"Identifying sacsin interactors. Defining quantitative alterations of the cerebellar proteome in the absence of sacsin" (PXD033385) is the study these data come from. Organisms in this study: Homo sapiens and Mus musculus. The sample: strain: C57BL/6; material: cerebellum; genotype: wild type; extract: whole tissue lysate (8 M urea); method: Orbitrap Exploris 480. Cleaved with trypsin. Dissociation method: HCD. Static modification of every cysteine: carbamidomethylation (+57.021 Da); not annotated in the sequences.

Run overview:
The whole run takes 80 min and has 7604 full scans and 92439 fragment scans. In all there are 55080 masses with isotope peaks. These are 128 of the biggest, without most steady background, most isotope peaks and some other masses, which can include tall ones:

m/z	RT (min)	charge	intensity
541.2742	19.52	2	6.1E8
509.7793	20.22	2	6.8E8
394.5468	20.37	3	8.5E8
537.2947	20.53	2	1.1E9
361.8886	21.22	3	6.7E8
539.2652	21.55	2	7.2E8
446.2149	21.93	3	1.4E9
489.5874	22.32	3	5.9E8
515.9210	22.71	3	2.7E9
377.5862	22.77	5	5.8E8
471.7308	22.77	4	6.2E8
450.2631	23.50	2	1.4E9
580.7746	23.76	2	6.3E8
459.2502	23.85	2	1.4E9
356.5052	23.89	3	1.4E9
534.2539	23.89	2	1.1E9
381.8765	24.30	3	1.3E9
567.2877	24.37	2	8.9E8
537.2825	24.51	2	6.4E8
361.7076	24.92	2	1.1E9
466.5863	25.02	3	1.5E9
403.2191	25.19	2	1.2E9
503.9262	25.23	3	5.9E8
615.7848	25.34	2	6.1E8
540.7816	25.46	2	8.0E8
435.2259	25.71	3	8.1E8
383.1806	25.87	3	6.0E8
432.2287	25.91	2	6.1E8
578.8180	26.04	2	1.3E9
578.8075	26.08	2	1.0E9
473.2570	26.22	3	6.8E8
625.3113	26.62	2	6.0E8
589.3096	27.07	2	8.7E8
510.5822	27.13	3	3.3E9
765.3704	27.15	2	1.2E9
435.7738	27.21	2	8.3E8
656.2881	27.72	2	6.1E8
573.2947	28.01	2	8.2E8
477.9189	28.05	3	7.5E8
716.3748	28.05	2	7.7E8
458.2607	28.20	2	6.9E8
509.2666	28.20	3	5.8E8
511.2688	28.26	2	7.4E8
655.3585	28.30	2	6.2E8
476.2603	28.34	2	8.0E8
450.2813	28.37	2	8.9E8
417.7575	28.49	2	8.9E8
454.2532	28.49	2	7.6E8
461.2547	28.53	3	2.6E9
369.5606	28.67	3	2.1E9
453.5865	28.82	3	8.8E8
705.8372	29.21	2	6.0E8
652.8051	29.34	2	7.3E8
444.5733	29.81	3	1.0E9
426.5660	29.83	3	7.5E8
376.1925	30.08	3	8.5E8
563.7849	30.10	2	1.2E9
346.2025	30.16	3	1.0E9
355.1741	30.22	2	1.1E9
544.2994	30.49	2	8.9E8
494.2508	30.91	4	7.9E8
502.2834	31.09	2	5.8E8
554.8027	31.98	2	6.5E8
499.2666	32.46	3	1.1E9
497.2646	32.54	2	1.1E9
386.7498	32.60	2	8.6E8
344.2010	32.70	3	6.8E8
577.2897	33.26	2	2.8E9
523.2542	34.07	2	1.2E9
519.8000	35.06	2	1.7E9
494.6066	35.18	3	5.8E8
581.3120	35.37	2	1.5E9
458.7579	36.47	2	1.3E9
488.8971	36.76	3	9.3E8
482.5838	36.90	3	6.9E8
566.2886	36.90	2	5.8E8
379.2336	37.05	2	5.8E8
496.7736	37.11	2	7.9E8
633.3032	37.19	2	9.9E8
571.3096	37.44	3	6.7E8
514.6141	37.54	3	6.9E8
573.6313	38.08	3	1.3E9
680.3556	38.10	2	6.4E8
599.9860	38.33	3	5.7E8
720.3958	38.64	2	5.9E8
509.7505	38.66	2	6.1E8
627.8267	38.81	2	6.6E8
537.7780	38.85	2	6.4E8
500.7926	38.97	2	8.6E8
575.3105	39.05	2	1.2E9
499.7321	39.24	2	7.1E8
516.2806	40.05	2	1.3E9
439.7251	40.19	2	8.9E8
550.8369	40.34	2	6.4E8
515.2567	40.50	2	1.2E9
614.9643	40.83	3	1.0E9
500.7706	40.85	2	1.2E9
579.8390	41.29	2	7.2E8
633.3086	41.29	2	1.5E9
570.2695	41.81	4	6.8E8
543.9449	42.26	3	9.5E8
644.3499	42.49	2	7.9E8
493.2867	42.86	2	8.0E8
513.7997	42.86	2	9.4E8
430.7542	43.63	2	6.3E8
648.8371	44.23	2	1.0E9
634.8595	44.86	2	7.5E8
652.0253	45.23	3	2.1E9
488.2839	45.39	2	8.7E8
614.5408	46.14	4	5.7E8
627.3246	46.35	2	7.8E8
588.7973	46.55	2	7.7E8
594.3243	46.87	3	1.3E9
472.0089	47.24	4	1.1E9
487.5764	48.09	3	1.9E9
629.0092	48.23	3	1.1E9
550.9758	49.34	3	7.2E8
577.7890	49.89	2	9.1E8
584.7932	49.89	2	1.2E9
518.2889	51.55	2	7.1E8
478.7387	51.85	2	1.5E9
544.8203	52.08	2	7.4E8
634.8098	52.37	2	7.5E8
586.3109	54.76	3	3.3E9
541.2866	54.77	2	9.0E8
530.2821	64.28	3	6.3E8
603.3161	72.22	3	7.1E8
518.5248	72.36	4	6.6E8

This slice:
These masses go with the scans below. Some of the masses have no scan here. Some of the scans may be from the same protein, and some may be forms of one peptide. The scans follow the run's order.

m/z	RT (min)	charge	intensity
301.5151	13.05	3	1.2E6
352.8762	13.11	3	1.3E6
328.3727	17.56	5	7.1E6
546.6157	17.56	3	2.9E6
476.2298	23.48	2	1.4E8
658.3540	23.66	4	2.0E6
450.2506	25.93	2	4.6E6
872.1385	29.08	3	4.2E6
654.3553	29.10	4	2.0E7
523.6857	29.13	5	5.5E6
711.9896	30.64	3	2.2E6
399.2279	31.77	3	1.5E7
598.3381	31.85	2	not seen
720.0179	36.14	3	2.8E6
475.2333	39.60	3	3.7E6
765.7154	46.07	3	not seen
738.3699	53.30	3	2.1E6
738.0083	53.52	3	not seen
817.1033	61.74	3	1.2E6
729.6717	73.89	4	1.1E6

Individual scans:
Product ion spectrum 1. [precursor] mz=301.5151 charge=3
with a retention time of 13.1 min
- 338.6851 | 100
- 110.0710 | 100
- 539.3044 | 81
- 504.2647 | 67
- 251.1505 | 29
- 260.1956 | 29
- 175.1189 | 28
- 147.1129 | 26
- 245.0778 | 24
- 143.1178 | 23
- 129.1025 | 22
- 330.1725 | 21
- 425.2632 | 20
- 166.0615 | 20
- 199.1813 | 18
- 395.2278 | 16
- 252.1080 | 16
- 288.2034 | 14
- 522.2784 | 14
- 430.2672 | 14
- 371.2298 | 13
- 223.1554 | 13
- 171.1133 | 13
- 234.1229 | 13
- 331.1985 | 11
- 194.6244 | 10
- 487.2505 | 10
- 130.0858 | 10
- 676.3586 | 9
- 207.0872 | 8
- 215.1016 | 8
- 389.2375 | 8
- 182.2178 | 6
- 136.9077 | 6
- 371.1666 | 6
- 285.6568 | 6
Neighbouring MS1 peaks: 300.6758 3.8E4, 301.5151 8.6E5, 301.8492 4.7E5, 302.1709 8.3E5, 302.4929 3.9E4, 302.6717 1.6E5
Labelled peaks:
  110.0710 immonium H
  175.1189 y1+
  199.1813 a2+
  223.1554 internal LH-CO
  251.1505 internal LH
  252.1080 internal HN
  288.2034 y2+
  330.1725 y5-NH3++
  338.6851 y5++
  395.2278 y6++
  425.2632 y3+
  522.2784 y4-NH3+
  539.3044 y4+
  676.3586 y5+
Assignment: LLHNHLR
Conf.: high
Source protein: CLIP-associating protein 2 (Clasp2, Q8BRT1)

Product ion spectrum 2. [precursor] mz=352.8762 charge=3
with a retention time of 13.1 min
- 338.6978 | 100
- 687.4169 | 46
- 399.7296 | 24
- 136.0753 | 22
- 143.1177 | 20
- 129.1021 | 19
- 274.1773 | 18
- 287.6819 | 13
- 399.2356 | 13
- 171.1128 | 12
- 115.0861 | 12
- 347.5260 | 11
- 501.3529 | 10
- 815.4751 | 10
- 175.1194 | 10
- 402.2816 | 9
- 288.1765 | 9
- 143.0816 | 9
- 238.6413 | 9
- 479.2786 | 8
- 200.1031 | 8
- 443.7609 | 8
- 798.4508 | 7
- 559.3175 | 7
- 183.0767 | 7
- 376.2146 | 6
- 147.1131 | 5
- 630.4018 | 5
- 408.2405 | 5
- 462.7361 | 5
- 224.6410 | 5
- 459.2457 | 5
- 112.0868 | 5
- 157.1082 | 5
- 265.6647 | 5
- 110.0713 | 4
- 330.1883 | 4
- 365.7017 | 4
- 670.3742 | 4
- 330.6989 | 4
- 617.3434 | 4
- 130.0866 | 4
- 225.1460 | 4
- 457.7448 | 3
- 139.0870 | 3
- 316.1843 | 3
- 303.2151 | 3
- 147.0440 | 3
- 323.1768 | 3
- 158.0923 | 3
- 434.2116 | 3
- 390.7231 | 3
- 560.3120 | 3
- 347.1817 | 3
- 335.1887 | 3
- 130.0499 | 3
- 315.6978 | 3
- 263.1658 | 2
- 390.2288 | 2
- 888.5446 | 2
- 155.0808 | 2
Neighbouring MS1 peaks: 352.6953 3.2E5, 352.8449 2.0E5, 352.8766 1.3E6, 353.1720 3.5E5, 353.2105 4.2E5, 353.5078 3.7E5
Labelled peaks:
  112.0868 immonium R-NH3
  129.1021 y1-H2O+
  130.0866 y1-NH3+
  143.1177 a2+
  147.1131 y1+
  171.1128 b2+
  303.2151 y2+
  315.6978 y5++
  399.2356 y7-H2O++
  399.7296 y7-NH3++
  402.2816 y3+
  408.2405 y7++
  443.7609 y8++
  479.2786 y9++
  501.3529 y4+
  630.4018 y5+
  687.4169 y6+
  798.4508 y7-NH3+
  815.4751 y7+
Assignment: VAAQGEVVRK
Conf.: high
Source protein: Bifunctional glutamate/proline--tRNA ligase (Eprs1, Q8CGC7)

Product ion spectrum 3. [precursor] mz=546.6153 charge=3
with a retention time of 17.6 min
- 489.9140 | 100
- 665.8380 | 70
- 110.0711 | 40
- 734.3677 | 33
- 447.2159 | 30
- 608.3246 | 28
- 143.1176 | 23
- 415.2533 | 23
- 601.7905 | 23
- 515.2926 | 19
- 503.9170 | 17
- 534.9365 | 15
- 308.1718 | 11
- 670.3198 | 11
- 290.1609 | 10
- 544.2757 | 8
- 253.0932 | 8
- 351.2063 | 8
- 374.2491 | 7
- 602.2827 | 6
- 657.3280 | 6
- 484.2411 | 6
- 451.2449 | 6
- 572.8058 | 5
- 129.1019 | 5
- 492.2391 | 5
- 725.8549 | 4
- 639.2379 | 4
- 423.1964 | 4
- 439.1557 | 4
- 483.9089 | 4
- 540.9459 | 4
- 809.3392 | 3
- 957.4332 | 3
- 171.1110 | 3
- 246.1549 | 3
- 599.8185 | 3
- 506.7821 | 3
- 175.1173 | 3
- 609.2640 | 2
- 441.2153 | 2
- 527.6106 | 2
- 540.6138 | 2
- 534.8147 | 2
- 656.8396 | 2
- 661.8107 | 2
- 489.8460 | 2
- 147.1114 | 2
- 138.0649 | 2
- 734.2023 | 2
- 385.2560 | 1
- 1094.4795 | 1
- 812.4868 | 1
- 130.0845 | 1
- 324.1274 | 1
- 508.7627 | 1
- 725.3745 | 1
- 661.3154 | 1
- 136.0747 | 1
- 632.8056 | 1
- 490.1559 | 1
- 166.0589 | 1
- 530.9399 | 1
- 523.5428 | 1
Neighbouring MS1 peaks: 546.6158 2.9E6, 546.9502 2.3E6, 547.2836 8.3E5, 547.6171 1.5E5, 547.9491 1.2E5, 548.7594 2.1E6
Labelled peaks:
  110.0711 immonium H
  129.1019 y1-H2O+
  130.0845 y1-NH3+
  143.1176 a2+
  147.1114 y1+
  171.1110 b2+
  253.0932 internal HD
  290.1609 b3-H2O+
  308.1718 b3+
  324.1274 internal HDA
  374.2491 y3+
  415.2533 y7++
  423.1964 b4+
  439.1557 internal HDAD
  489.9140 y13+++
  506.7821 y9-NH3++
  515.2926 y9++
  527.6106 y14+++
  540.6138 prec-H2O+++
  540.9459 prec-NH3+++
  572.8058 y10++
  599.8185 y11-NH3++
  608.3246 y11++
  609.2640 b6+
  632.8056 b12++
  656.8396 y12-H2O++
  657.3280 y12-NH3++
  665.8380 y12++
  725.8549 y13-NH3++
  734.3677 y13++
  809.3392 b8+
Assignment: GIHDADAEARVEARK
Conf.: high
Source protein: CLIP-associating protein 2 (Clasp2, Q8BRT1)

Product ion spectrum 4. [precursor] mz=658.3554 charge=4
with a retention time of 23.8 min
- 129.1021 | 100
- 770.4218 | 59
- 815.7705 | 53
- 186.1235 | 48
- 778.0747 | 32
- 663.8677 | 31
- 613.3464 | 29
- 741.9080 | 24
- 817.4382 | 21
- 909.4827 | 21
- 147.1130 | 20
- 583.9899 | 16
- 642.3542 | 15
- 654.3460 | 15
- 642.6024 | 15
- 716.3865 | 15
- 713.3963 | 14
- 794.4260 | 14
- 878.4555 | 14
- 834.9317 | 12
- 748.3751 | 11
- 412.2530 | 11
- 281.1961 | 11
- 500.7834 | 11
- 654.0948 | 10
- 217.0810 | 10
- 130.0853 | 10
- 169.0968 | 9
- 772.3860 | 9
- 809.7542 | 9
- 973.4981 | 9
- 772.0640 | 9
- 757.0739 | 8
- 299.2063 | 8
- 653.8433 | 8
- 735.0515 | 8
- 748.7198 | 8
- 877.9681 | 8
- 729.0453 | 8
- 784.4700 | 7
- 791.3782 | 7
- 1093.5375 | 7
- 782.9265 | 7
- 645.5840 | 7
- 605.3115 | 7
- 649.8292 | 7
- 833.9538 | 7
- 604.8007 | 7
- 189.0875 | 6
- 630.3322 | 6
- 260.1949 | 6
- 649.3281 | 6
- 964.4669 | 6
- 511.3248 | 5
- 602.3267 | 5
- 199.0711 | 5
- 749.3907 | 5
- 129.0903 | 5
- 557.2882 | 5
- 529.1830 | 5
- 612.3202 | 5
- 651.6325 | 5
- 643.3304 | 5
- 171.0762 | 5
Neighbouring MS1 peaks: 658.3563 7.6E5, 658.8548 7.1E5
Labelled peaks:
  129.1021 y1-H2O+
  130.0853 y1-NH3+
  147.1130 y1+
  169.0968 b2-NH3+
  186.1235 b2+
  260.1949 y2+
  281.1961 b3-H2O+
  299.2063 b3+
  557.2882 b5+
  604.8007 y11++
  642.3542 y6-NH3+
  653.8433 prec-H2O++++
  654.0948 prec-NH3++++
  654.3460 prec-NH3++++ isotope
  716.3865 y7+
  735.0515 y19+++
  748.3751 b20+++
  778.0747 y20+++
  815.7705 y21+++
  817.4382 y8+
  833.9538 b14++
  909.4827 y16++
  964.4669 y9+
  1093.5375 y10-H2O+
Assignment: GKLEEQKPERVKPFM(ox)TGAAEQIK
Conf.: high
Source protein: Translationally-controlled tumor protein (Tpt1, P63028)

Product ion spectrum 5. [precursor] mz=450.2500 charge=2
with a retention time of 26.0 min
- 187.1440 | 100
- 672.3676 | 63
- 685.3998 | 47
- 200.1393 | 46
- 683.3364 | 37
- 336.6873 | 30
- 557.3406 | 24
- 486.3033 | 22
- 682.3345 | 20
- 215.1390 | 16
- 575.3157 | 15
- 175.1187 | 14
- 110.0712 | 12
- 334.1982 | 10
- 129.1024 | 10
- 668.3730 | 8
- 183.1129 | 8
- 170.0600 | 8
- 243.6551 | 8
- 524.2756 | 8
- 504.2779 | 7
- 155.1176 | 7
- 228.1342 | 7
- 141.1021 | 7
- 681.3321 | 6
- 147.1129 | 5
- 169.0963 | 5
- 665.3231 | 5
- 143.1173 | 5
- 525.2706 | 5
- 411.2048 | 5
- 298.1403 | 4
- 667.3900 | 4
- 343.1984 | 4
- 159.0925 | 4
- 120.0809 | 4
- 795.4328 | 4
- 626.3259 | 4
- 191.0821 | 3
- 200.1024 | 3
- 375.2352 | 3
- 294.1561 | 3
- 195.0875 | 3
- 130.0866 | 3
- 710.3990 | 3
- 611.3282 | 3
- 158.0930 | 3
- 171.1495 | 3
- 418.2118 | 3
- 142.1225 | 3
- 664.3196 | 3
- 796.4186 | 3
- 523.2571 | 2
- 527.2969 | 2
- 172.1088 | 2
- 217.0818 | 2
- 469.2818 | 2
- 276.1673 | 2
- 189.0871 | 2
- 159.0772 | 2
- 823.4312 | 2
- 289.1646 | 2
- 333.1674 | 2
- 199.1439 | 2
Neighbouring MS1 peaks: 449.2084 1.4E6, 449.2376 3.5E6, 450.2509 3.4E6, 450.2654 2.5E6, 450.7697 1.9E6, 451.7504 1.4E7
Labelled peaks:
  158.0930 y1-NH3+
  175.1187 y1+
  200.1393 a2+
  228.1342 b2+
  298.1403 internal PAE
  336.6873 y6++
  375.2352 y3+
  504.2779 y4+
  525.2706 b5+
  575.3157 y5+
  672.3676 y6+
Assignment: NLPAEISR
Conf.: high
Source protein: Leucine-rich repeat-containing protein 40 (Lrrc40, Q9CRC8)
Another precursor seems to contribute: TLQAPLTR (2+, m/z 450.27): b2+ 215.1390, y2+ 276.1673, b3+ 343.1984, y4+ 486.3033, y5+ 557.3406, y6+ 685.3998

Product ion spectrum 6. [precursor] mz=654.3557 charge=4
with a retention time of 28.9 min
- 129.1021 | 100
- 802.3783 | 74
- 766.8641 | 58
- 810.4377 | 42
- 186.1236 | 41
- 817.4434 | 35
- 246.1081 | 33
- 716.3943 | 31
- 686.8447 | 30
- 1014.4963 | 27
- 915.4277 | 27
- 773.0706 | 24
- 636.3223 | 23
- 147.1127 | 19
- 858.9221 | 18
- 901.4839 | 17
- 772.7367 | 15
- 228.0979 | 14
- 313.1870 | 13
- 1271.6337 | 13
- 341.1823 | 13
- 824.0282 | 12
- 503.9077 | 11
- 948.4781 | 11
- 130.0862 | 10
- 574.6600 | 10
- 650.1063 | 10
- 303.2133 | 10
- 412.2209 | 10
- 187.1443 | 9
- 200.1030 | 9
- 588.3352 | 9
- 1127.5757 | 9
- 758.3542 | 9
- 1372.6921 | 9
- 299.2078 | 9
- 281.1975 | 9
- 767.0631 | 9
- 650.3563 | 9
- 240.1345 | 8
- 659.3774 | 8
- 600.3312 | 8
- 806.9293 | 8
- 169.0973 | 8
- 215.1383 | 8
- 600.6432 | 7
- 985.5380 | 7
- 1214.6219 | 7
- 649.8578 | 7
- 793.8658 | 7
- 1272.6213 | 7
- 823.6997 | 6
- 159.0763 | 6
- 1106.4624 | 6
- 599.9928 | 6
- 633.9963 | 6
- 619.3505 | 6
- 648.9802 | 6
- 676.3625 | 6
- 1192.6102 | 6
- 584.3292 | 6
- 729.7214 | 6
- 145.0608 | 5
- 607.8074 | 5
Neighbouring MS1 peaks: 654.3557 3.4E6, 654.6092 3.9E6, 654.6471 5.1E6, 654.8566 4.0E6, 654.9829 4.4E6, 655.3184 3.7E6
Compared with scan 4, the neutral mass is about 16.00 Da lighter. Recurring here: scan 4's b2+, b3+, y1+, y7+ and y8+. Shifted by that mass, divided by the ion's charge: that scan's y9+ to 948.4781, y16++ to 901.4839, y19+++ to 729.7214, y20+++ to 772.7367, y21+++ to 810.4377.
Labelled peaks:
  129.1021 y1-H2O+
  130.0862 y1-NH3+
  147.1127 y1+
  169.0973 b2-NH3+
  186.1236 b2+
  200.1030 internal GAA
  281.1975 b3-H2O+
  299.2078 b3+
  588.3352 y5+
  599.9928 b15+++
  600.3312 b15+++ isotope
  649.8578 prec-H2O++++
  650.1063 prec-NH3++++
  650.3563 prec-NH3++++ isotope
  659.3774 y6+
  676.3625 b18+++
  716.3943 y7+
  729.7214 y19+++
  772.7367 y20+++
  773.0706 y20+++ isotope
  810.4377 y21+++
  817.4434 y8+
  901.4839 y16++
  948.4781 y9+
  1192.6102 y11+
Assignment: GKLEEQKPERVKPFMTGAAEQIK
Conf.: high
Source protein: Translationally-controlled tumor protein (Tpt1, P63028)

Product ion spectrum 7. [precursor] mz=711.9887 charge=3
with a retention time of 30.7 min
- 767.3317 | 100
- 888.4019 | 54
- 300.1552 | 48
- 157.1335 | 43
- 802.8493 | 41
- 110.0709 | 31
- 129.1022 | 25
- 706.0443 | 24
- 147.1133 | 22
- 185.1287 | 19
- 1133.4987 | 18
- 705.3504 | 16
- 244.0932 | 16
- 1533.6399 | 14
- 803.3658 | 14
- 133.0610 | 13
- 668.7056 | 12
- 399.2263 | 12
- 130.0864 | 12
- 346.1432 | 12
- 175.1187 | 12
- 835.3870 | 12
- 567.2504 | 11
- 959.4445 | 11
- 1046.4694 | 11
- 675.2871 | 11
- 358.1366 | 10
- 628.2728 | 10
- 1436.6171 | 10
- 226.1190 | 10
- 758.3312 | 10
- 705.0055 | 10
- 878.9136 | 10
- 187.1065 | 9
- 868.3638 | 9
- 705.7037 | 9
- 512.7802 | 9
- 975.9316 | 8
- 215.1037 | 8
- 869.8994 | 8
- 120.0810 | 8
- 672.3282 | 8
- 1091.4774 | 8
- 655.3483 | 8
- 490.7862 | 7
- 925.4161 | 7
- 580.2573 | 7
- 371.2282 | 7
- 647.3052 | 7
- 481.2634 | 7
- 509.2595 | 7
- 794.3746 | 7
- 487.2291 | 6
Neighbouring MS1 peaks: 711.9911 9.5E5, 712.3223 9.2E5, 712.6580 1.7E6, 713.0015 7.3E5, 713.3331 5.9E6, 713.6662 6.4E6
Labelled peaks:
  110.0709 immonium H
  157.1335 a2+
  175.1187 y1+
  185.1287 b2+
  187.1065 internal DV-CO
  215.1037 internal DV
  300.1552 b3+
  346.1432 internal DVM
  371.2282 a4+
  399.2263 b4+
  567.2504 y5+
  675.2871 y13++
  758.3312 y15-H2O++
  767.3317 y15++
  802.8493 y16++
  868.3638 y17++
  888.4019 y8+
  959.4445 y9+
  1046.4694 y10+
  1133.4987 y11+
  1436.6171 y14+
  1533.6399 y15+
Assignment: AIDVMAPSSESSAPSHSMSSR
Conf.: high
Source protein: Isoform 2 of Disks large-associated protein 4 (Dlgap4, B1AZP2-2)

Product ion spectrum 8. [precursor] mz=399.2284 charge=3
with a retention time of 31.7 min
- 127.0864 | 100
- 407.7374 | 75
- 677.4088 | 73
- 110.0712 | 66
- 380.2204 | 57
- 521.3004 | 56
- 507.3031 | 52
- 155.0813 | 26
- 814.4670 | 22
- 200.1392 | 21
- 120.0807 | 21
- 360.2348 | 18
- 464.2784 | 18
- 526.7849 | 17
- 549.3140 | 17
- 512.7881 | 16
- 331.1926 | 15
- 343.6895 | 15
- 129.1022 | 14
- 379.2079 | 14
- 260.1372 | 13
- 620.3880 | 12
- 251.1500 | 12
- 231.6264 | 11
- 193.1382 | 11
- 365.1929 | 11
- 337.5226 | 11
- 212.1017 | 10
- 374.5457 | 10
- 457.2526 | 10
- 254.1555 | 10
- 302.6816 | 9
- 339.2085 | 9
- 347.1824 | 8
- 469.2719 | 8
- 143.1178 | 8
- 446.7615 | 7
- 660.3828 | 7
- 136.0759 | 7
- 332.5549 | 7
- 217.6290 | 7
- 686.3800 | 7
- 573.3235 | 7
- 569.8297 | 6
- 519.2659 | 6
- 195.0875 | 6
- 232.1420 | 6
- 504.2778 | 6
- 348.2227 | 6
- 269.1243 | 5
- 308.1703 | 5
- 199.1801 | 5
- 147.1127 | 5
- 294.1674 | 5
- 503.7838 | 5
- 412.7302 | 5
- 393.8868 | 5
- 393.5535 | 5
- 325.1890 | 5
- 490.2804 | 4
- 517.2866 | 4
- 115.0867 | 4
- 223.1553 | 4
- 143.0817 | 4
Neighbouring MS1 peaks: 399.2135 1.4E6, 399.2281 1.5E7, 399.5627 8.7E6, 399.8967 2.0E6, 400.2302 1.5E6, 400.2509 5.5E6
Labelled peaks:
  110.0712 immonium H
  254.1555 b5++
  260.1372 y4++
  339.2085 b7++
  393.5535 prec-NH3+++
  393.8868 prec-NH3+++ isotope
  457.2526 y9-NH3++
  490.2804 b5-NH3+
  507.3031 b5+
  519.2659 y4+
  521.3004 y10-NH3++
  620.3880 b6+
  660.3828 b7-NH3+
  677.4088 b7+
Assignment: HKAGLLGLCAR
Conf.: medium
Source protein: Dehydrogenase/reductase SDR family member 4 (DHRS4, Q9BTZ2, Homo sapiens), if the peptide is right

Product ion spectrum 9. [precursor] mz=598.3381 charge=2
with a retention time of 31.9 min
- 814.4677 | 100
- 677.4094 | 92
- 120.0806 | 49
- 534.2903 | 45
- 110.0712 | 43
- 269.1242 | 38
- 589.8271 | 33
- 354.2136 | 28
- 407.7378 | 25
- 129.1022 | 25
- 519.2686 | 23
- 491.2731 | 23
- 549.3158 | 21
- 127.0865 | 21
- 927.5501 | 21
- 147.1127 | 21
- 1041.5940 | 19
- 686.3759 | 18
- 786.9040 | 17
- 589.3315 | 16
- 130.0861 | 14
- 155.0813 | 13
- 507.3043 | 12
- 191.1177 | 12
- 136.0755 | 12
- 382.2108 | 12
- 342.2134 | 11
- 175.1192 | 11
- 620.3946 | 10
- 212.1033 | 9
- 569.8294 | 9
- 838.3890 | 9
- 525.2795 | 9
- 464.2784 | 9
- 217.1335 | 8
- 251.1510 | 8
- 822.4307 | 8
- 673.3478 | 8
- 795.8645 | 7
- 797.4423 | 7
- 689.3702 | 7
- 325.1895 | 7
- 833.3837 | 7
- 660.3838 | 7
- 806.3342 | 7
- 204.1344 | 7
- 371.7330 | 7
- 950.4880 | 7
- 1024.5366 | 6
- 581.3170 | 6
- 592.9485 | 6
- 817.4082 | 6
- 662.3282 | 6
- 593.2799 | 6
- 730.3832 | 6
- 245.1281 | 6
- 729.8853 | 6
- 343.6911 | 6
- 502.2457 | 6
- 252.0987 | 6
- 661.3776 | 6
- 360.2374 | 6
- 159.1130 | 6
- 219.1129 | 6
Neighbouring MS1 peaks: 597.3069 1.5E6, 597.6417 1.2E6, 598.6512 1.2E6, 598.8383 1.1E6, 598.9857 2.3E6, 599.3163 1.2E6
Labelled peaks:
  110.0712 immonium H
  175.1192 y1+
  502.2457 y4-NH3+
  507.3043 b5+
  519.2686 y4+
  589.3315 prec-H2O++
  589.8271 prec-NH3++
  620.3946 b6+
  660.3838 b7-NH3+
  677.4094 b7+
  689.3702 y6+
  1041.5940 y10-NH3+
Assignment: HKAGLLGLCAR
Conf.: medium
Source protein: Dehydrogenase/reductase SDR family member 4 (DHRS4, Q9BTZ2, Homo sapiens), if the peptide is right

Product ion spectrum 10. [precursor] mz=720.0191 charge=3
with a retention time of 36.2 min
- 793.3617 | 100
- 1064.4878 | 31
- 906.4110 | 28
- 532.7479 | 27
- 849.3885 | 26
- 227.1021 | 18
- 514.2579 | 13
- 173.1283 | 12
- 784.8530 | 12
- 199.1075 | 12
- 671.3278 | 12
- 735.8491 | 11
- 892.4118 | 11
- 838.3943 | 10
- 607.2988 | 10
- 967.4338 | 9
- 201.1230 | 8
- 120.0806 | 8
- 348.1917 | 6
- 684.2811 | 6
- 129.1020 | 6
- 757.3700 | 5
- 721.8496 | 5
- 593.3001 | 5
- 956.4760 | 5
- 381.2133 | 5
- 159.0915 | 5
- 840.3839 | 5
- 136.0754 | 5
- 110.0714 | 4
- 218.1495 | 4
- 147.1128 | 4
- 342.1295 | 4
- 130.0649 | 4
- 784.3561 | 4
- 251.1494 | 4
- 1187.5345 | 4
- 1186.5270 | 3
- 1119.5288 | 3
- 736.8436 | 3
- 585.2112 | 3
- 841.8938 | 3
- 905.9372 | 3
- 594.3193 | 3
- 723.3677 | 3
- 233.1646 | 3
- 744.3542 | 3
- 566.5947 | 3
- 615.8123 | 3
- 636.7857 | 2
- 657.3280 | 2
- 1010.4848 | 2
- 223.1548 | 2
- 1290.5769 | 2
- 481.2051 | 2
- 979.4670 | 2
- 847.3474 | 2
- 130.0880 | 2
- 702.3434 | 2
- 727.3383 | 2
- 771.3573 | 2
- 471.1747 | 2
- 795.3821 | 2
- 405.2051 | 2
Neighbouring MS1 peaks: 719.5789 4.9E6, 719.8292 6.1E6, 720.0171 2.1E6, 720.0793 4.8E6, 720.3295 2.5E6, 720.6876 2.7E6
Labelled peaks:
  110.0714 immonium H
  120.0806 immonium F
  129.1020 y1-H2O+
  130.0880 y1-NH3+
  147.1128 y1+
  173.1283 a2+
  201.1230 b2+
  348.1917 b3+
  840.3839 y16-H2O++
  849.3885 y16++
  905.9372 y17++
  979.4670 y18++
  1119.5288 y11+
Assignment: SIFIPQDTHSAEDGNQGTIK
Conf.: fairly high
Source protein: Mitogen-activated protein kinase kinase kinase kinase 3 (Map4k3, Q99JP0)

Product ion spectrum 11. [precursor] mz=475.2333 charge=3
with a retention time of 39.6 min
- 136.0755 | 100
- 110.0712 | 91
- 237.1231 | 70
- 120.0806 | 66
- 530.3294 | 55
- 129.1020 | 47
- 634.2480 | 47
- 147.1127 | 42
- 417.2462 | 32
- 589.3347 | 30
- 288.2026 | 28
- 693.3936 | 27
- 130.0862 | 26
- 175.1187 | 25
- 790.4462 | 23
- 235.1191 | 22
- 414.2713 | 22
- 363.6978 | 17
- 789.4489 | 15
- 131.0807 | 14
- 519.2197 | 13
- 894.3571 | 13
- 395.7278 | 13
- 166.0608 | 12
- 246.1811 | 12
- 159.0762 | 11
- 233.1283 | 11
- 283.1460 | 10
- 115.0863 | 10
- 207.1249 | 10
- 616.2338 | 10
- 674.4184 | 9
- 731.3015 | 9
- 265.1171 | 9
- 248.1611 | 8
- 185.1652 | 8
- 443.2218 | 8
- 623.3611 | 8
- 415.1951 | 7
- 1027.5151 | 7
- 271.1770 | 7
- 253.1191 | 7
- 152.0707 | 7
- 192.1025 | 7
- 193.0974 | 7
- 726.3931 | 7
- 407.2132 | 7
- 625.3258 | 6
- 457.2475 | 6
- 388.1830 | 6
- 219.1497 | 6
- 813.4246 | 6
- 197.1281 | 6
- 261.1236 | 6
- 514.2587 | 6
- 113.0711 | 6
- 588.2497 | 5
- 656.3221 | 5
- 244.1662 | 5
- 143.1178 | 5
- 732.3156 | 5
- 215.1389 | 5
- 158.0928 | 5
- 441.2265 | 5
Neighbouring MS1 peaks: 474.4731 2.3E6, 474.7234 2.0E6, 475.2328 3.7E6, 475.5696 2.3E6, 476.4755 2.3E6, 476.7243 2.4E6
Labelled peaks:
  136.0755 immonium Y
  158.0928 y1-NH3+
  175.1187 y1+
  271.1770 y2-NH3+
  288.2026 y2+
  388.1830 b4+
  395.7278 y6++
  417.2462 y3+
  519.2197 b5+
  530.3294 y4+
  616.2338 b6-H2O+
  634.2480 b6+
  693.3936 y5+
  731.3015 b7+
  790.4462 y6+
  894.3571 b8+
Assignment: KSDGMDPYIELR
Conf.: high
Source protein: Chemokine subfamily B Cys-X-Cys (Ppbp, Q9EQI5)

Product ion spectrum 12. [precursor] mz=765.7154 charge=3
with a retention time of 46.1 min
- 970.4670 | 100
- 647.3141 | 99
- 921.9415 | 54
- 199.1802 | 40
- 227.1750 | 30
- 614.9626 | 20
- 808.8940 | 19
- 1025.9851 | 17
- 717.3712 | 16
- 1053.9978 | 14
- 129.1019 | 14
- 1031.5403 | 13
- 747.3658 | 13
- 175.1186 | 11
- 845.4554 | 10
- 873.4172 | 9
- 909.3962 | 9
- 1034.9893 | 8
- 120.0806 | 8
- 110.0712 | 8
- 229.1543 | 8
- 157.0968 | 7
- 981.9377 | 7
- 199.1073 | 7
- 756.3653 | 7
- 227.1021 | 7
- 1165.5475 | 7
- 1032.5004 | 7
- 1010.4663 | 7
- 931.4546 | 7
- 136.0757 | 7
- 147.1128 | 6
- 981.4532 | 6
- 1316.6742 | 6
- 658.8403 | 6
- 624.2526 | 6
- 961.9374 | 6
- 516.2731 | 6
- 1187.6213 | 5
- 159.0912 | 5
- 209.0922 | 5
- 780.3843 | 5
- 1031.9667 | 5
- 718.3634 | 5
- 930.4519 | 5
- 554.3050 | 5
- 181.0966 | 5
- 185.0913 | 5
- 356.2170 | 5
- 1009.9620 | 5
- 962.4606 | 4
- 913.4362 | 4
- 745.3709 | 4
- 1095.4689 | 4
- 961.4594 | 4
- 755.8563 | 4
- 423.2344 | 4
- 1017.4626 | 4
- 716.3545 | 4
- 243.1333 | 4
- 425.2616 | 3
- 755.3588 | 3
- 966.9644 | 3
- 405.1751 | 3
Labelled peaks:
  110.0712 immonium H
  129.1019 internal GV-CO
  136.0757 immonium Y
  157.0968 internal GV
  159.0912 immonium W
  175.1186 y1+
  199.1073 internal EP-CO
  199.1802 a2+
  209.0922 internal EP-H2O
  227.1021 internal EP
  227.1750 b2+
  243.1333 internal LE
  356.2170 b3+
  423.2344 y6++
  425.2616 y3+
  516.2731 y7++
  554.3050 y4+
  647.3141 y16+++
  658.8403 y10++
  716.3545 y11++
  717.3712 y5+
  780.3843 y12++
  808.8940 y13++
  845.4554 y6+
  873.4172 y14++
  913.4362 y15-NH3++
  921.9415 y15++
  961.4594 b9-H2O+
  962.4606 b9-H2O+ isotope
  970.4670 y16++
  1025.9851 y17-H2O++
  1031.5403 y7+
  1034.9893 y17++
  1187.6213 y9+
  1316.6742 y10+
Assignment: ILEPPEGQDEGVWKYEHLR
Conf.: high
Source protein: MOB-like protein phocein (Mob4, Q6PEB6)

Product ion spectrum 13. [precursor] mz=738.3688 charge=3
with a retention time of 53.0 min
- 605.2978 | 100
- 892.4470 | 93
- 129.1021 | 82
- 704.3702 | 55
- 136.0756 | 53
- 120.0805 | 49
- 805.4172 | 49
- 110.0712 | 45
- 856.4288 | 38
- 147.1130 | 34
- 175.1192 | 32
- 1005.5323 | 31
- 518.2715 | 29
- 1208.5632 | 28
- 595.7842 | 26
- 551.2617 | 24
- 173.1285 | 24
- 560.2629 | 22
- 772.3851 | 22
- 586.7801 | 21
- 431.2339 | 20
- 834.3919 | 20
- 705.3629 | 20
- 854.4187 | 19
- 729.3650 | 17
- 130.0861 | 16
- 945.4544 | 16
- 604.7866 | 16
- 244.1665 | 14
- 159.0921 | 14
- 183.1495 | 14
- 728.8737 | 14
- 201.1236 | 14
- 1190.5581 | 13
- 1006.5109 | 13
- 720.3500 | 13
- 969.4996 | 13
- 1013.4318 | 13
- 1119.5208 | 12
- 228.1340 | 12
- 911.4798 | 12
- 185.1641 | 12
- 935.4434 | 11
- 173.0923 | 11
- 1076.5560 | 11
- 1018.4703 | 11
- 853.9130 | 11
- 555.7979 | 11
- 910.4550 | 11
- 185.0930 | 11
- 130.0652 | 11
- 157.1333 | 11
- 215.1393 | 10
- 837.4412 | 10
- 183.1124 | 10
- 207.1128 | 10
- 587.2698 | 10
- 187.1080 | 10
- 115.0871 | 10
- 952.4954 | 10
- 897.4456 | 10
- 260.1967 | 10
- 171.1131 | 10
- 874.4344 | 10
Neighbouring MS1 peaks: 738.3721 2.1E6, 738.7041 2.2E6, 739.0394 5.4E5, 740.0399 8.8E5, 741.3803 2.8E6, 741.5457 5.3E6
Labelled peaks:
  173.0923 internal TA
  173.1285 internal LS-CO
  175.1192 y1+
  183.1124 internal LS-H2O
  187.1080 internal VS
  201.1236 internal LS
  215.1393 internal LT
  431.2339 y4+
  518.2715 y5+
  555.7979 b12-H3PO4++
  560.2629 b11-H2O++
  595.7842 b12-H2O++
  604.7866 b12++
  605.2978 y6+
  704.3702 y7+
  805.4172 y8+
  834.3919 b8+
  837.4412 b9-H3PO4+
  874.4344 y9-H2O+
  892.4470 y9+
  935.4434 b9+
  1005.5323 y10+
  1018.4703 b10-H2O+
  1076.5560 y11+
  1119.5208 b11-H2O+
  1190.5581 b12-H2O+
  1208.5632 b12+
Assignment: SGS(ph)PGRVLTTTALSTVSSGAQR
Conf.: medium
Competing matches: S(ph)GSPGRVLTTTALSTVSSGAQR, very low
The fragments leave the site open.
Source protein: CLIP-associating protein 2 (Clasp2, Q8BRT1)

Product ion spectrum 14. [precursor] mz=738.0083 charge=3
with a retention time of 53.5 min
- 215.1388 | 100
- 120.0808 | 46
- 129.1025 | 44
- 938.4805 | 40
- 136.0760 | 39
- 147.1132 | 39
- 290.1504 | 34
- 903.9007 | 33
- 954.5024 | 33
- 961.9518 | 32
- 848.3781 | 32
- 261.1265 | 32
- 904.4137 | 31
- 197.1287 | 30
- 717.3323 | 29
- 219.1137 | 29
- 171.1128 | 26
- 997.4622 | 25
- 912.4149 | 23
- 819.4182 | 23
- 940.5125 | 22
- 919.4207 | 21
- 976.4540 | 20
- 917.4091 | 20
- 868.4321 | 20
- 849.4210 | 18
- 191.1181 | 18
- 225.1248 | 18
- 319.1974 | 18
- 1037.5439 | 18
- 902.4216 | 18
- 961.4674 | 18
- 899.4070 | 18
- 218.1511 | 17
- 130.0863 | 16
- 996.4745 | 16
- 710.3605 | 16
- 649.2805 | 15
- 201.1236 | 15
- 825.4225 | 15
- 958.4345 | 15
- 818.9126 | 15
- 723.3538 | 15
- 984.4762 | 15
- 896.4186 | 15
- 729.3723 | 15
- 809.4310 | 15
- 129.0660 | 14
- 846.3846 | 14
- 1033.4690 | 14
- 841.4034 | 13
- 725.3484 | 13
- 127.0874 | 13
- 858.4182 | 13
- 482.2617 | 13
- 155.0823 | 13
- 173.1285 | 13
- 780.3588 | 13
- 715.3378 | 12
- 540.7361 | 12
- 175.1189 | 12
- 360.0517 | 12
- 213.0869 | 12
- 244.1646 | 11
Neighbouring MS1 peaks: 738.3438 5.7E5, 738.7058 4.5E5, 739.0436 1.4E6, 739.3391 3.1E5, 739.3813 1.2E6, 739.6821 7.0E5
Labelled peaks:
  120.0808 immonium F
  129.1025 y1-H2O+
  130.0863 y1-NH3+
  147.1132 y1+
  191.1181 a2+
  219.1137 b2+
  290.1504 b3+
  717.3323 y12++
  848.3781 y14++
  849.4210 y7+
  903.9007 y15-NH3++
  912.4149 y15++
  961.9518 y16++
  997.4622 y17++
  1033.4690 b18++
Assignment: AFAVQFDGPDWERTPCSTK
Conf.: fairly high
Source protein: SH2 domain-containing adapter protein D (Shd, O88834)

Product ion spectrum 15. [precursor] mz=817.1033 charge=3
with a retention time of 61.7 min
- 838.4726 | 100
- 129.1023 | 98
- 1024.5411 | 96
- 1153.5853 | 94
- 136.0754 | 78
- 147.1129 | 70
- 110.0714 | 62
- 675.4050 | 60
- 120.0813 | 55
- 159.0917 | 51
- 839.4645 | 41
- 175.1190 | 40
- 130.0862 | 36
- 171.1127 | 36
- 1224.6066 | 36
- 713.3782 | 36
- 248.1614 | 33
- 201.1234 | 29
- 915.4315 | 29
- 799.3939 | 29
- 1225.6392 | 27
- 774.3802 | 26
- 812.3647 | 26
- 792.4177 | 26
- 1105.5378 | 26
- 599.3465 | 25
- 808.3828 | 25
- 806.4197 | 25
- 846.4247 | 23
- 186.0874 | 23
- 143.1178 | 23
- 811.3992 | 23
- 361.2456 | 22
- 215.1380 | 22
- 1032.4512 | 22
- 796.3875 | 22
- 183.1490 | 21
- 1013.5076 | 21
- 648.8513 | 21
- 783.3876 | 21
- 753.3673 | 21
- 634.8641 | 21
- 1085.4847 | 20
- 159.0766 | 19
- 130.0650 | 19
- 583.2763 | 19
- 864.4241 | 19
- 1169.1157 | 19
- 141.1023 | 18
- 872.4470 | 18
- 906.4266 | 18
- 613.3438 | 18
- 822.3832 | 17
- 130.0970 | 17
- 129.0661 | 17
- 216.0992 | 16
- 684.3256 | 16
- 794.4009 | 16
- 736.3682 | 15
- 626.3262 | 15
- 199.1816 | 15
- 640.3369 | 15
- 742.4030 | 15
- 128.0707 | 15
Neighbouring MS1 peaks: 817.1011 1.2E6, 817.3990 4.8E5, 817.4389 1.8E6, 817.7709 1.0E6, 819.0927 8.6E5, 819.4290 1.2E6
Labelled peaks:
  129.1023 y1-H2O+
  130.0862 y1-NH3+
  136.0754 immonium Y
  143.1178 a2+
  147.1129 y1+
  159.0917 immonium W
  171.1127 b2+
  215.1380 internal IT
  216.0992 internal SQ
  248.1614 y2+
  361.2456 y3+
  613.3438 b11++
  640.3369 b12-NH3++
  648.8513 b12++
  675.4050 y6+
  713.3782 b13++
  806.4197 b14++
  838.4726 y7+
  846.4247 y14-H2O++
  1024.5411 y8+
  1153.5853 y9+
  1224.6066 y10+
Assignment: LGLEAKKEENLAEWYSQVITK
Conf.: fairly high
Source protein: Bifunctional glutamate/proline--tRNA ligase (Eprs1, Q8CGC7)

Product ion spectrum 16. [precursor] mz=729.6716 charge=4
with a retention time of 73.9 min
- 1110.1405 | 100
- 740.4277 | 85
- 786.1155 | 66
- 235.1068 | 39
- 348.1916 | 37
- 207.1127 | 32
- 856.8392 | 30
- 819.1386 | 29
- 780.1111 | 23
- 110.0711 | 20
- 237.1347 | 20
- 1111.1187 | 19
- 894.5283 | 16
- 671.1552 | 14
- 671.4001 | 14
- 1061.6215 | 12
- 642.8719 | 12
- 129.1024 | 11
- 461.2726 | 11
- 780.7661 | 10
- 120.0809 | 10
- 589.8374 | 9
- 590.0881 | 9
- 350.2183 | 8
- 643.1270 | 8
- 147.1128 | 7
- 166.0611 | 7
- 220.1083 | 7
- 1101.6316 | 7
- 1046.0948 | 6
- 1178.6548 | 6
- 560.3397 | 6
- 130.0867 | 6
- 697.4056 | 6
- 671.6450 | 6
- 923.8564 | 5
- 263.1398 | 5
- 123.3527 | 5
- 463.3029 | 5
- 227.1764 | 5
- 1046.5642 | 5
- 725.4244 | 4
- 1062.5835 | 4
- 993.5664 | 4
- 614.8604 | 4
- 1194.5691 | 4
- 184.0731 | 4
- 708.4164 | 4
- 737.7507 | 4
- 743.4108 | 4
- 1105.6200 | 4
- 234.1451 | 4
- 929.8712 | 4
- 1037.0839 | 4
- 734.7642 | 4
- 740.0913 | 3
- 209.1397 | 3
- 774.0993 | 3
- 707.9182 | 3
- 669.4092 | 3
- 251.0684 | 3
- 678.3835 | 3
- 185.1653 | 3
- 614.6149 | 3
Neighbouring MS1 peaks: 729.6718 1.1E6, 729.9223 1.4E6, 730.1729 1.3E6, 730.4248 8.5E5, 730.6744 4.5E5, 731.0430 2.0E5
Labelled peaks:
  110.0711 immonium H
  120.0809 immonium F
  129.1024 y1-H2O+
  130.0867 y1-NH3+
  147.1128 y1+
  207.1127 a2+
  209.1397 internal VH-CO
  227.1764 internal II
  234.1451 y2+
  235.1068 b2+
  237.1347 internal VH
  348.1916 b3+
  350.2183 internal IVH
  461.2726 b4+
  463.3029 internal IIVH
  560.3397 b5+
  642.8719 y22++++
  643.1270 y22++++ isotope
  669.4092 a6+
  678.3835 y6+
  697.4056 b6+
  707.9182 y13-H2O++
  708.4164 y13-NH3++
  725.4244 prec-NH3++++
  740.4277 y19+++
  786.1155 y20+++
  819.1386 y21+++
  856.8392 y22+++
  894.5283 y23+++
  923.8564 b24+++
  1061.6215 y18++
  1101.6316 y19-NH3++
  1110.1405 y19++
  1178.6548 y20++
Assignment: SFIIVHPSWFIRTILAVTRPFISSK
Conf.: fairly high
Source protein: Protein prune homolog 2 (PRUNE2, Q8WUY3, Homo sapiens)

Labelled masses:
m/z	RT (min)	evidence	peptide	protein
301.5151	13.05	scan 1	LLHNHLR	Clasp2
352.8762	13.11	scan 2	VAAQGEVVRK	Eprs1
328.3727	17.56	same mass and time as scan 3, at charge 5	GIHDADAEARVEARK	Clasp2
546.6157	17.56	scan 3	GIHDADAEARVEARK	Clasp2
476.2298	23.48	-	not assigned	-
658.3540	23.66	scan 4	GKLEEQKPERVKPFM(ox)TGAAEQIK	Tpt1
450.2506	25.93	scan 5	NLPAEISR	Lrrc40
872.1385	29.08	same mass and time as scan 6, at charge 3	GKLEEQKPERVKPFMTGAAEQIK	Tpt1
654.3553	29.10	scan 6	GKLEEQKPERVKPFMTGAAEQIK	Tpt1
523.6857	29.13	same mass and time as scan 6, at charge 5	GKLEEQKPERVKPFMTGAAEQIK	Tpt1
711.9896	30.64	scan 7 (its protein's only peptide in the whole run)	AIDVMAPSSESSAPSHSMSSR	Dlgap4 (rests on one peptide)
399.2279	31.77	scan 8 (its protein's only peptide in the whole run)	HKAGLLGLCAR (uncertain)	DHRS4, if the peptide is right (rests on one peptide)
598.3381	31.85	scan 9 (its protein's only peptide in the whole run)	HKAGLLGLCAR (uncertain)	DHRS4, if the peptide is right (rests on one peptide)
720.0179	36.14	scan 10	SIFIPQDTHSAEDGNQGTIK	Map4k3
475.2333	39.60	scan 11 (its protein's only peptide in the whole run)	KSDGMDPYIELR	Ppbp (rests on one peptide)
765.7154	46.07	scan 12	ILEPPEGQDEGVWKYEHLR	Mob4
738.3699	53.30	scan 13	SGS(ph)PGRVLTTTALSTVSSGAQR (site uncertain)	Clasp2
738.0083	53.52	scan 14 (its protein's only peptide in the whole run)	AFAVQFDGPDWERTPCSTK	Shd (rests on one peptide)
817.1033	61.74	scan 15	LGLEAKKEENLAEWYSQVITK	Eprs1
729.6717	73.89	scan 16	SFIIVHPSWFIRTILAVTRPFISSK	PRUNE2

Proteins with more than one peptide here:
- Scans 1, 3 and 13: 3 peptides of CLIP-associating protein 2 (Clasp2, Q8BRT1). These scans cover residues 268-282, 467-488 and 866-872 of its 1286 residues.
- Scans 2 and 15: 2 peptides of Bifunctional glutamate/proline--tRNA ligase (Eprs1, Q8CGC7). These scans cover residues 830-839 and 1014-1034 of its 1512 residues.